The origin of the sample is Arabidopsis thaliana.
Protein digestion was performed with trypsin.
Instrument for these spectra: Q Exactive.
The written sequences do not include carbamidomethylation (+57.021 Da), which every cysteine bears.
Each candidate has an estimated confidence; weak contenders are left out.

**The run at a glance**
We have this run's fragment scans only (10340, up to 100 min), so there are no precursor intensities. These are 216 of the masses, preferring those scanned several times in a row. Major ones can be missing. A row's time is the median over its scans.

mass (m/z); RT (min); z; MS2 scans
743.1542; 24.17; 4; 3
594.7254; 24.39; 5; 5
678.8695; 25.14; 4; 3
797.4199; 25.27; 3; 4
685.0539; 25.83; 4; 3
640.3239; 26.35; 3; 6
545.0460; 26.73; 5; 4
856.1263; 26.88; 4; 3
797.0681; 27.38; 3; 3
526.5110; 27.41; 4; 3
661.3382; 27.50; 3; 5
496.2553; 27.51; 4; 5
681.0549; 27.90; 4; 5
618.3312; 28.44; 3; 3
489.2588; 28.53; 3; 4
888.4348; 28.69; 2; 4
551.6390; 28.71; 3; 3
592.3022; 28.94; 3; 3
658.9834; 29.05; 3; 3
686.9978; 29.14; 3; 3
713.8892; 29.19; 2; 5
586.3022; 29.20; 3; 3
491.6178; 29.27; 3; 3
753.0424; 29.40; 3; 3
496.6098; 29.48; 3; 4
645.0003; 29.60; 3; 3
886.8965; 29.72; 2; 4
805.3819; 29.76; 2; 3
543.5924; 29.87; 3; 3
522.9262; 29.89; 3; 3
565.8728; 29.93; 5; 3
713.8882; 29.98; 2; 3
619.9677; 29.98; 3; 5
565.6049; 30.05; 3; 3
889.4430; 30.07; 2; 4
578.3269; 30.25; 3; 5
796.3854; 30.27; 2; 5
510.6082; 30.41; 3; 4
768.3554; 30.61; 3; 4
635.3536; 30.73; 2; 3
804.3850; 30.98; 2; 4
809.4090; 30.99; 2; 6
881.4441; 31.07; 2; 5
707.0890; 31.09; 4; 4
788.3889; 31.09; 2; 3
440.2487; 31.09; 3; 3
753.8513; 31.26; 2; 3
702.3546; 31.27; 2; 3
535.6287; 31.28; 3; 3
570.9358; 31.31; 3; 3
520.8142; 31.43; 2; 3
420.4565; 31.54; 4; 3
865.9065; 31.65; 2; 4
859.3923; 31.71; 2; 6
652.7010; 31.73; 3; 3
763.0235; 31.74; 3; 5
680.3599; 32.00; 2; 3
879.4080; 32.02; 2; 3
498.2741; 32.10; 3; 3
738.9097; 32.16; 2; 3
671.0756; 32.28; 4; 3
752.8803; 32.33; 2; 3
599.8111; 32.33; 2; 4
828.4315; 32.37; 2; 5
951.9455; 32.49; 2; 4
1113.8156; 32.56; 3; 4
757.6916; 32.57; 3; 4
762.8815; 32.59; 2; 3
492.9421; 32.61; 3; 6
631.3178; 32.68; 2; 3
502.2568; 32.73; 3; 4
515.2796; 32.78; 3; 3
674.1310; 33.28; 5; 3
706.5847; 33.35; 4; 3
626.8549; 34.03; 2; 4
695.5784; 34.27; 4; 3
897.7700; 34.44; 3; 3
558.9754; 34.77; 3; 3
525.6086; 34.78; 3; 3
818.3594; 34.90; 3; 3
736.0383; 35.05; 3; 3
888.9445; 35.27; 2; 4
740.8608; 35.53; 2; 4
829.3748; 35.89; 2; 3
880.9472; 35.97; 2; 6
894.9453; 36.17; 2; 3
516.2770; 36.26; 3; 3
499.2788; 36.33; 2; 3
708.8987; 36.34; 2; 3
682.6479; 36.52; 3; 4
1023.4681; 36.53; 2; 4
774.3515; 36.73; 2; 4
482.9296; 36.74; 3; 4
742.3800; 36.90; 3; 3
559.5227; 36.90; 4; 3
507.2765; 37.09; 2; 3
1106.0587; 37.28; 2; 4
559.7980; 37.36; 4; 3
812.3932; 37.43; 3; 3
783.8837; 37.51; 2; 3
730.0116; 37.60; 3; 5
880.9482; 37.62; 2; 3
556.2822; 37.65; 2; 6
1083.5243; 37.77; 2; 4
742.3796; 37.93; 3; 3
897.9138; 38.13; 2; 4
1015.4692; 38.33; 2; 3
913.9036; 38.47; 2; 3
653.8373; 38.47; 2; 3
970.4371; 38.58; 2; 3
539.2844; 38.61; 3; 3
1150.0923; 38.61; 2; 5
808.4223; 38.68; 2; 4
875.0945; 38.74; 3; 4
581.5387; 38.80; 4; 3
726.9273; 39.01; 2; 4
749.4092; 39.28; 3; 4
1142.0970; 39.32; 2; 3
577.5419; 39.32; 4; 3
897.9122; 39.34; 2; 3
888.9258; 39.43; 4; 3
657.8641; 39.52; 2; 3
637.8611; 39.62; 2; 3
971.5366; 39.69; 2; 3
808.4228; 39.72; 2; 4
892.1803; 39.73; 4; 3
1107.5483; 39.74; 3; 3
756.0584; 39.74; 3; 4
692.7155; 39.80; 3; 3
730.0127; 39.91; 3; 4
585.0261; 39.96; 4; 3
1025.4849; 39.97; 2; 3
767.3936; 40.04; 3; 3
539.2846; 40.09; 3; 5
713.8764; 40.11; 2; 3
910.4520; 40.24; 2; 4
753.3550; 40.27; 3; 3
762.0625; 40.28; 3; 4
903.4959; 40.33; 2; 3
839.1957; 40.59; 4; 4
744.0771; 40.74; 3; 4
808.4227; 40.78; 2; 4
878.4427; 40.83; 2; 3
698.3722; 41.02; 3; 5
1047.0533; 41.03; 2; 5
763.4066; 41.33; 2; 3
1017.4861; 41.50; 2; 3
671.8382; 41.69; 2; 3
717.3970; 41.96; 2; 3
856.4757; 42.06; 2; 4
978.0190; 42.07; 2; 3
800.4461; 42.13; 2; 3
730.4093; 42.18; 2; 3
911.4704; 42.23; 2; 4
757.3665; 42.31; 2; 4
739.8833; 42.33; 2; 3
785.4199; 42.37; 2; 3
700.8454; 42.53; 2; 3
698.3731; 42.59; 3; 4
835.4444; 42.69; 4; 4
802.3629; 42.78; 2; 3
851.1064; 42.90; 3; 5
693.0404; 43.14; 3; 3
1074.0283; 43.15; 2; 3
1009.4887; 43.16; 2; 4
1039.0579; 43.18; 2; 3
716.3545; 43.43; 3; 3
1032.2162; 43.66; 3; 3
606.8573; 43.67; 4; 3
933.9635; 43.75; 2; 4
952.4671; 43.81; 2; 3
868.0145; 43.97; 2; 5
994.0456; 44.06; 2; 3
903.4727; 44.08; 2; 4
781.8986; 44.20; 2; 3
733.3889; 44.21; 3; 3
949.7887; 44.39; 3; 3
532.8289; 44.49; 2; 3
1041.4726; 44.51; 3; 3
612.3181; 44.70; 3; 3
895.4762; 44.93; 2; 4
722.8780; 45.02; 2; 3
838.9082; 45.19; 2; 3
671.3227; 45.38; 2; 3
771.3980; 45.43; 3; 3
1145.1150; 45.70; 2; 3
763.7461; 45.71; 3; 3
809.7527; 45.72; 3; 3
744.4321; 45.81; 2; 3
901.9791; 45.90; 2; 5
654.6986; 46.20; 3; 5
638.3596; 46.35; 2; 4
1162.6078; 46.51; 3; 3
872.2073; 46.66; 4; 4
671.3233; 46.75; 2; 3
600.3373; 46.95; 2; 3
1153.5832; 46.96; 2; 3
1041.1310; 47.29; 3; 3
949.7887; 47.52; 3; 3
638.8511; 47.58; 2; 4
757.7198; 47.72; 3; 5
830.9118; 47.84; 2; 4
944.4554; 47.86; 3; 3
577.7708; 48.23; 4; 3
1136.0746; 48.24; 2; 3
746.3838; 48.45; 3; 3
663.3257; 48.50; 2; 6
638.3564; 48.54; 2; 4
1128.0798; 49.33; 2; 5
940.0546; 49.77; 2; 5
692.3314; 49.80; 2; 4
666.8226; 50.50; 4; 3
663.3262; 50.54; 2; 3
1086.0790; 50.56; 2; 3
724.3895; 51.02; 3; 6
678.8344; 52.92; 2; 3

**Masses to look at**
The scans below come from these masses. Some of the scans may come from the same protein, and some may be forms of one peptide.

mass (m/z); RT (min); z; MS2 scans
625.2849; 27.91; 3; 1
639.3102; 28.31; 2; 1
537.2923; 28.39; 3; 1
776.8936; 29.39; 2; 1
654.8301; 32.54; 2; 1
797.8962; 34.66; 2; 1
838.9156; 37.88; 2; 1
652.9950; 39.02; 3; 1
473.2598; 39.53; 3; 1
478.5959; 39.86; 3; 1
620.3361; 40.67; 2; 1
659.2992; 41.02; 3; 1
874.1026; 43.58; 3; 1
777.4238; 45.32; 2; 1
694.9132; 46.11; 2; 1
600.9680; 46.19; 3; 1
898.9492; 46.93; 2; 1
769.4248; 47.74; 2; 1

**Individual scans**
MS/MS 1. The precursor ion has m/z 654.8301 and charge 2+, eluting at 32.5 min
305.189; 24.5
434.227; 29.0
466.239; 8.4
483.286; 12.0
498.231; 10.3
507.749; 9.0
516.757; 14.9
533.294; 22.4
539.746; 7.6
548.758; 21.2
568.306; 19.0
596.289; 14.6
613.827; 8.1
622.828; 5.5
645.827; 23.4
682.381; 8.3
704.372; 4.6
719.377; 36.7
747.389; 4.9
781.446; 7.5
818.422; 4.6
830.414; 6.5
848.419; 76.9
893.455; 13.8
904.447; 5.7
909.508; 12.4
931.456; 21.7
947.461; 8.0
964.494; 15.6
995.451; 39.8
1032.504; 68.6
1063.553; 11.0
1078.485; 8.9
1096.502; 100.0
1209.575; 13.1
Plausible peptides:
1. VLTM(+15.99)EWVEGTK (99%)
Protein: Protein ACTIVITY OF BC1 COMPLEX KINASE 3, chloroplastic (ABC1K3, Q9MA15)
Ions assigned:
ion	m/z
y4+	434.23
y8++	498.23
y9-CH4SO++	516.76
y5+	533.29
y9-H2O++	539.75
y9++	548.76
y10-H2O++	596.29
p-CH4SO++	622.83
p-H2O++	645.83
y6+	719.38
y7-H2O+	830.41
y7+	848.42
y8-CH4SO+	931.46
y8+	995.45
y9-CH4SO+	1032.50
y9-H2O+	1078.49
y9+	1096.50
y10+	1209.58

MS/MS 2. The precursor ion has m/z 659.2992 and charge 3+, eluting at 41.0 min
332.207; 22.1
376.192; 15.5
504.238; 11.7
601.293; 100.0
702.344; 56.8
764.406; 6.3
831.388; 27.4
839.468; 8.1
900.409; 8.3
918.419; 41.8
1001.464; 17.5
Plausible peptides:
1. LAFLDFGM(+15.99)M(+15.99)SETPEEAR (90%)
Protein: Protein ACTIVITY OF BC1 COMPLEX KINASE 3, chloroplastic (ABC1K3, Q9MA15)
Ions assigned:
ion	m/z
y4+	504.24
y5+	601.29
y6+	702.34
b7+	764.41
y7+	831.39
y8-H2O+	900.41
y8+	918.42

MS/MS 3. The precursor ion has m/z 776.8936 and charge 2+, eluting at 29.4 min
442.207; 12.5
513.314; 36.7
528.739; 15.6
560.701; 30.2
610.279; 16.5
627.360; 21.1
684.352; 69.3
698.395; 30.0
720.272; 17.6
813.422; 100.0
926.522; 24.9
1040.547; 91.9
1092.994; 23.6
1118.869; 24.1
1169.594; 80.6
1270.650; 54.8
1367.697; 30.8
Plausible peptides:
1. ANPTENLDANPQIR (99%)
Protein: Outer membrane OMP85 family protein (F9F8.12, Q9SRL6)
Ions assigned:
ion	m/z
y4+	513.31
y5+	627.36
y12++	684.35
y6+	698.40
y7+	813.42
y8+	926.52
y9+	1040.55
y10+	1169.59
y11+	1270.65
y12+	1367.70

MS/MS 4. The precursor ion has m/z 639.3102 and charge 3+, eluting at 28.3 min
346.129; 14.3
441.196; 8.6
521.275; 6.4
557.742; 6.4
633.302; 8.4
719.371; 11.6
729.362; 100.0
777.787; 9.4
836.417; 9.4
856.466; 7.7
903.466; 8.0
Plausible peptides:
1. DETLPDEEGM(+15.99)NRPAVVK (60%)
Protein: ATP-dependent DNA helicase 2 subunit KU70 (KU70, Q9FQ08), if the peptide is right
Ions assigned:
ion	m/z
b3+	346.13
b4-H2O+	441.20
p-H2O+++	633.30
y13++	729.36
y15++	836.42

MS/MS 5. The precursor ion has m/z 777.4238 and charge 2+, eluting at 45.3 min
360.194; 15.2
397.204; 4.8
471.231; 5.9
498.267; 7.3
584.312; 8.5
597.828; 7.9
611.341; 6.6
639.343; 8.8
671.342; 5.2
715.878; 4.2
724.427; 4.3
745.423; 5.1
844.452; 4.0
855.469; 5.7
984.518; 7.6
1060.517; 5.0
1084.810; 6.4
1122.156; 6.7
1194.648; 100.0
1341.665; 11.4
Plausible peptides:
1. VIM(+15.99)PLEMILTSYK (99%)
Protein: H/ACA ribonucleoprotein complex subunit 4 (CBF5, Q9LD90)
Ions assigned:
ion	m/z
b3+	360.19
y3+	397.20
int PLEM	471.23
int PLEMI	584.31
y10++	597.83
y5+	611.34
y11-CH4SO++	639.34
y11++	671.34
y6+	724.43
p-CH4SO++	745.42
y7+	855.47
y8+	984.52
y10+	1194.65
y11+	1341.67

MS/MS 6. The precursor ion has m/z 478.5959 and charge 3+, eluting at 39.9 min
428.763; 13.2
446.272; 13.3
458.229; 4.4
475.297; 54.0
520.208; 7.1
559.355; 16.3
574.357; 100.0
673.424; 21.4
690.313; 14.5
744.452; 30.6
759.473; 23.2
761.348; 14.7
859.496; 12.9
Plausible peptides:
1. GISM(+15.99)AVDAVVTNLK (90%)
Protein: Chaperonin CPN60, mitochondrial (CPN60, P29197)
Ions assigned:
ion	m/z
y5+	574.36
y6+	673.42
b7+	690.31
y7+	744.45
b8+	761.35
y8+	859.50

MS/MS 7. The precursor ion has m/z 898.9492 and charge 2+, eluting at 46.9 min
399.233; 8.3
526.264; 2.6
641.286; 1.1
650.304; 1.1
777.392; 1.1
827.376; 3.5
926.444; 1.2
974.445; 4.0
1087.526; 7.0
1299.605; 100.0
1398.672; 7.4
Plausible peptides:
1. ADVLVPDIFWDYTSR (99%)
Protein: Protein ACTIVITY OF BC1 COMPLEX KINASE 3, chloroplastic (ABC1K3, Q9MA15)
Ions assigned:
ion	m/z
y4+	526.26
y5+	641.29
y10++	650.30
y6+	827.38
y7+	974.45
y8+	1087.53
y10+	1299.61
y11+	1398.67

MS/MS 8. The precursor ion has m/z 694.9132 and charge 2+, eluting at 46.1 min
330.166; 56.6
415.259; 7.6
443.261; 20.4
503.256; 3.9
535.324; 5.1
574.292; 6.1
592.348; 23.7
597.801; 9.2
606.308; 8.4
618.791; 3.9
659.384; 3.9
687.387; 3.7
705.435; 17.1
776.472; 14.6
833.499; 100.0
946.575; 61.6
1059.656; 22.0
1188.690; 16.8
Plausible peptides:
1. SLEILGALGGFALK (99%)
Protein: Protein ACTIVITY OF BC1 COMPLEX KINASE 3, chloroplastic (ABC1K3, Q9MA15)
Ions assigned:
ion	m/z
b3+	330.17
y5+	535.32
y6+	592.35
y7+	705.44
y8+	776.47
y9+	833.50
y10+	946.58
y11+	1059.66
y12+	1188.69

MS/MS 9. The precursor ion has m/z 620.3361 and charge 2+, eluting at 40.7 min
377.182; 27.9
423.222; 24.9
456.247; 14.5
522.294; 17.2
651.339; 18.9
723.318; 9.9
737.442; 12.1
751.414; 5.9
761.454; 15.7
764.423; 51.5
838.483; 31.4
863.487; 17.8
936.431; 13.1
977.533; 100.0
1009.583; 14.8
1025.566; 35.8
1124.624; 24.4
Plausible peptides:
1. YVNVIEVFEK (99%)
Protein: Pentatricopeptide repeat-containing protein At5g39980, chloroplastic (At5g39980, Q9FLD8)
Ions assigned:
ion	m/z
b3+	377.18
y3+	423.22
int NVIE	456.25
y4+	522.29
y5+	651.34
y6+	764.42
y7+	863.49
y8+	977.53

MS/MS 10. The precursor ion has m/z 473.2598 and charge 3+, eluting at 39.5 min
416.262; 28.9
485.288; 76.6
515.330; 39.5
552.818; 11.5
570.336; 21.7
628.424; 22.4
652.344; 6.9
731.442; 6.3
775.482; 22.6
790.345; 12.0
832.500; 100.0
Plausible peptides:
1. DYGIHGFIVQLR (99%)
Protein: Peroxisomal acyl-coenzyme A oxidase 1 (ACX1, O65202)
Ions assigned:
ion	m/z
y3+	416.26
y8++	485.29
y4+	515.33
y10++	570.34
y5+	628.42
y6+	775.48
b7+	790.35
y7+	832.50

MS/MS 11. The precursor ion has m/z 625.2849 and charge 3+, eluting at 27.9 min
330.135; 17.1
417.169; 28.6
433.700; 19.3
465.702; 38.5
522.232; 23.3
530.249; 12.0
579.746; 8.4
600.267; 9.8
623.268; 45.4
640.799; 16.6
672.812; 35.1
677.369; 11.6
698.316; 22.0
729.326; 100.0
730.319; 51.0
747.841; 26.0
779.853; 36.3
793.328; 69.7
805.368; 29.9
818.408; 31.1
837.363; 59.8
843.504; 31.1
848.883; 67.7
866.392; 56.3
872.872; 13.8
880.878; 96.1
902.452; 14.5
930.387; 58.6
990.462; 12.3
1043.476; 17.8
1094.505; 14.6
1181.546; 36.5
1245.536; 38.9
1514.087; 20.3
Plausible peptides:
1. ISDVDVSDIHGGM(+15.99)DQNR (99%)
Protein: DEAD-box ATP-dependent RNA helicase 51 (RH51, Q9LIH9)
Ions assigned:
ion	m/z
y8-CH4SO++	433.70
y8++	465.70
y9++	522.23
b5+	530.25
y10++	579.75
y11++	623.27
y12++	672.81
y13-CH4SO++	698.32
b14++	729.33
y13++	730.32
y14++	779.85
y7+	793.33
y15-CH4SO++	805.37
y15++	837.36
y16-CH4SO++	848.88
y8-CH4SO+	866.39
y16++	880.88
y8+	930.39
y9+	1043.48
y10-CH4SO+	1094.51
y11+	1245.54

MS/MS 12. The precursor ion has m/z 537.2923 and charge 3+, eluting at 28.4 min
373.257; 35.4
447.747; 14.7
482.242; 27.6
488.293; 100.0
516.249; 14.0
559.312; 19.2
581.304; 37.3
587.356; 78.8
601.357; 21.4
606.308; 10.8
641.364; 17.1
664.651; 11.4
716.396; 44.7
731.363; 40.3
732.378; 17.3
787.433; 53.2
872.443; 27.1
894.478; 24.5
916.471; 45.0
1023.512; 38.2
Plausible peptides:
1. TKDHVIEAEVDVVR (99%)
Protein: a variant or close relative of Outer membrane OMP85 family protein (F9F8.12, Q9SRL6)
Ions assigned:
ion	m/z
y3+	373.26
b4+	482.24
b5+	581.30
y5+	587.36
y6+	716.40
y7+	787.43
b8+	894.48
y8+	916.47
b9+	1023.51

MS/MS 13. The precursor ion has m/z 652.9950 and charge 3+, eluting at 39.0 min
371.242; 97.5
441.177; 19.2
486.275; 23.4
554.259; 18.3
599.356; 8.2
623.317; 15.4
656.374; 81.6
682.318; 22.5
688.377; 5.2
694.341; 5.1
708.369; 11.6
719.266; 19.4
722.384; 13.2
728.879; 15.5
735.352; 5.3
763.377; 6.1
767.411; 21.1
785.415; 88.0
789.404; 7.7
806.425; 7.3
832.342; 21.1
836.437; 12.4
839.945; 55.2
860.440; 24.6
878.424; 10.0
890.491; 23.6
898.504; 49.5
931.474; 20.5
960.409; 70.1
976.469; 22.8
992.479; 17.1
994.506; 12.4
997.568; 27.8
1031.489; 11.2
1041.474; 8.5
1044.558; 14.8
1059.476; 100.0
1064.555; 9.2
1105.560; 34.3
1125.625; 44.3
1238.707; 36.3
Plausible peptides:
1. DYSSEHIQVLEGLDPVR (99%)
Protein: DNA gyrase subunit B, chloroplastic (GYRBC, Q9SS38)
Ions assigned:
ion	m/z
y3+	371.24
int SSEH	441.18
y4+	486.28
y5+	599.36
y6+	656.37
b6+	719.27
y7-H2O+	767.41
y7+	785.42
b7+	832.34
y15++	839.95
y8+	898.50
b8+	960.41
y9+	997.57
a9+	1031.49
b9-H2O+	1041.47
b9+	1059.48
y10+	1125.63
y11+	1238.71

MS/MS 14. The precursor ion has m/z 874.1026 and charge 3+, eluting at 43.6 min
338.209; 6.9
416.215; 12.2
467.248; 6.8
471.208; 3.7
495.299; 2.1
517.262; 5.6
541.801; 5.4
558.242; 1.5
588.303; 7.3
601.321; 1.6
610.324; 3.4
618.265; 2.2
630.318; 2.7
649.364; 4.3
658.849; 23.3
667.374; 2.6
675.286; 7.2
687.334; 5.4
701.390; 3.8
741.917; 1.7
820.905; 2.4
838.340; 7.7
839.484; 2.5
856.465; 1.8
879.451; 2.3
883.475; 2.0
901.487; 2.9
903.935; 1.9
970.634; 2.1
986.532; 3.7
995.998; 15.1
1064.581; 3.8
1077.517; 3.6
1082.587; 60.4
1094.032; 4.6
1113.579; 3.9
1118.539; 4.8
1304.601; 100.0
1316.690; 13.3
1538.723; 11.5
Plausible peptides:
1. (-17.03)-QLLEYGFFHADPHPGNLLATPDGK (99%)
Protein: Protein ACTIVITY OF BC1 COMPLEX KINASE 3, chloroplastic (ABC1K3, Q9MA15)
Ions assigned:
ion	m/z
b3+	338.21
y4+	416.22
b4+	467.25
y5+	517.26
y11++	541.80
y6+	588.30
y12-H2O++	601.32
y12++	610.32
b5+	630.32
y13++	658.85
b6+	687.33
y7+	701.39
y19++	996.00
y11-H2O+	1064.58
y20++	1077.52
y11+	1082.59
b20-H2O++	1094.03
b9+	1118.54
b11+	1304.60
y13+	1316.69
b13+	1538.72

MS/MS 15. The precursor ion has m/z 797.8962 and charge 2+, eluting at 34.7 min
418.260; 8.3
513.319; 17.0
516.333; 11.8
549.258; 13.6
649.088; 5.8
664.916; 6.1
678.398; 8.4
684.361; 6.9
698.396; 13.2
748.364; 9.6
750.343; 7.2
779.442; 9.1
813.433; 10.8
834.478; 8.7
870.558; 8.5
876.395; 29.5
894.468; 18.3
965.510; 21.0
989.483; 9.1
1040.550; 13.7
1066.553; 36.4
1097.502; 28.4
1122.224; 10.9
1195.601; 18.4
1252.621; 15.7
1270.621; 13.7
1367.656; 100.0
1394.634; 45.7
Relative to scan 3, the neutral mass is about 42.01 Da heavier. Shared peaks include scan 3's y4+, y6+, y7+, y9+ and y12++.
Plausible peptides:
1. (+42.01)-ANPTENLDANPQIR (90%)
Protein: Outer membrane OMP85 family protein (F9F8.12, Q9SRL6)
Ions assigned:
ion	m/z
y4+	513.32
y12++	684.36
y6+	698.40
y7+	813.43
y9+	1040.55
y11-H2O+	1252.62
y11+	1270.62
Another precursor seems to contribute: VEDGETADTFIVSGR/2 at m/z 798.38, with y6+ 678.40, y7+ 779.44, y8+ 894.47, y9+ 965.51, y10+ 1066.55, y11+ 1195.60, y13+ 1367.66

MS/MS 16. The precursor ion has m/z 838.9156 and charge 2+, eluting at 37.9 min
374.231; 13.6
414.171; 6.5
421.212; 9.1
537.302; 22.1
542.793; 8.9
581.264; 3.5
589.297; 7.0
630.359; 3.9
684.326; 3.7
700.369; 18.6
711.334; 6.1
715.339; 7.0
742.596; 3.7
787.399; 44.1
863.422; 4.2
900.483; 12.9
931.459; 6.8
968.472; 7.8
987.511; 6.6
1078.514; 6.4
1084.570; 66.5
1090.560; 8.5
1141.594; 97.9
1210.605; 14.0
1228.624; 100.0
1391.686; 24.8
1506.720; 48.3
Plausible peptides:
1. AVDYSGPSLSYYINK (99%)
Protein: Protein MAINTENANCE OF PSII UNDER HIGH LIGHT 1 (MPH1, Q9FL44)
Ions assigned:
ion	m/z
y4+	537.30
y9++	542.79
y5+	700.37
int PSLSYY	711.33
y6+	787.40
y7+	900.48
y8+	987.51
y9+	1084.57
y10+	1141.59
y11-H2O+	1210.61
y11+	1228.62
y12+	1391.69
y13+	1506.72

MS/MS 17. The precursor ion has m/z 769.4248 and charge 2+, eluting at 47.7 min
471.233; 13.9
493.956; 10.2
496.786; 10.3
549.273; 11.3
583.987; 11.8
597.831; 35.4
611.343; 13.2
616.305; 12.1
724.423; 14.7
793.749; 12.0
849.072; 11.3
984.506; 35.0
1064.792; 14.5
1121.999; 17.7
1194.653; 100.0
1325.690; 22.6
Compared with scan 5, this peptide measures about 16.00 Da lighter. Recurring here: that scan's y5+, y6+, y8+, y10+ and y10++. Moved by the same mass: that scan's y11+ to 1325.69.
Plausible peptides:
1. VIMPLEMILTSYK (90%)
Protein: H/ACA ribonucleoprotein complex subunit 4 (CBF5, Q9LD90)
Ions assigned:
ion	m/z
int MPLE	471.23
y10++	597.83
y5+	611.34
y6+	724.42
y8+	984.51
y10+	1194.65
y11+	1325.69

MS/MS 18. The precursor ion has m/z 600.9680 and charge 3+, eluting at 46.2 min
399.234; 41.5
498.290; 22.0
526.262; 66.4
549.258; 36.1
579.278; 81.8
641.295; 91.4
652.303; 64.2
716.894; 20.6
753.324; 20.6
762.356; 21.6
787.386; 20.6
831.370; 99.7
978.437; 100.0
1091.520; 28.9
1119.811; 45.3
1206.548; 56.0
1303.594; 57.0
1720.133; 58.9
Relative to scan 7, the neutral mass is about 4.00 Da heavier. Shared peaks include scan 7's y4+ and y5+. Shifted by that mass, divided by the ion's charge: scan 7's y6+ to 831.37, y7+ to 978.44, y8+ to 1091.52, y10+ to 1303.59, y10++ to 652.30.
Plausible peptides:
1. ADVLVPDIFW(+3.99)DYTSR (90%)
Protein: Protein ACTIVITY OF BC1 COMPLEX KINASE 3, chloroplastic (ABC1K3, Q9MA15)
Ions assigned:
ion	m/z
b5+	498.29
y4+	526.26
y5+	641.30
y10++	652.30
y6+	831.37
y7+	978.44
y8+	1091.52
y9+	1206.55
y10+	1303.59

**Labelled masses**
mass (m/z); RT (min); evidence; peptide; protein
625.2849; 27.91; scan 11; ISDVDVSDIHGGM(+15.99)DQNR; RH51
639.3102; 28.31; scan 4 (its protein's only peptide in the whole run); DETLPDEEGM(+15.99)NRPAVVK (uncertain); KU70, if the peptide is right (rests on one peptide)
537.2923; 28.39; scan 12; TKDHVIEAEVDVVR; a variant or close relative of F9F8.12
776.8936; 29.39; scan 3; ANPTENLDANPQIR; F9F8.12
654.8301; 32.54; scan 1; VLTM(+15.99)EWVEGTK; ABC1K3
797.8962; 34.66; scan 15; (+42.01)-ANPTENLDANPQIR; F9F8.12
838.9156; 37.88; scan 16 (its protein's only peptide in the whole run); AVDYSGPSLSYYINK; MPH1 (rests on one peptide)
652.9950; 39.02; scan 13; DYSSEHIQVLEGLDPVR; GYRBC
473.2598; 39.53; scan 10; DYGIHGFIVQLR; ACX1
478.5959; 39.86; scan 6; GISM(+15.99)AVDAVVTNLK; CPN60
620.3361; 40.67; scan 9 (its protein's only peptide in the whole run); YVNVIEVFEK; At5g39980 (rests on one peptide)
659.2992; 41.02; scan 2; LAFLDFGM(+15.99)M(+15.99)SETPEEAR; ABC1K3
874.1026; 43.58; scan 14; (-17.03)-QLLEYGFFHADPHPGNLLATPDGK; ABC1K3
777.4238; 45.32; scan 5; VIM(+15.99)PLEMILTSYK; CBF5
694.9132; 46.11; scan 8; SLEILGALGGFALK; ABC1K3
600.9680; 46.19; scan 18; ADVLVPDIFW(+3.99)DYTSR; ABC1K3
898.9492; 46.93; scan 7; ADVLVPDIFWDYTSR; ABC1K3
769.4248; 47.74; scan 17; VIMPLEMILTSYK; CBF5

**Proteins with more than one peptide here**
- Scans 1, 2, 7, 8, 14 and 18: 5 peptides of Protein ACTIVITY OF BC1 COMPLEX KINASE 3, chloroplastic (ABC1K3, Q9MA15). These scans cover residues 116-129, 315-329, 331-341 and 369-409 of its 711 residues.
- Scans 3, 12 and 15: 2 peptides of Outer membrane OMP85 family protein (F9F8.12, Q9SRL6) or of its close relatives.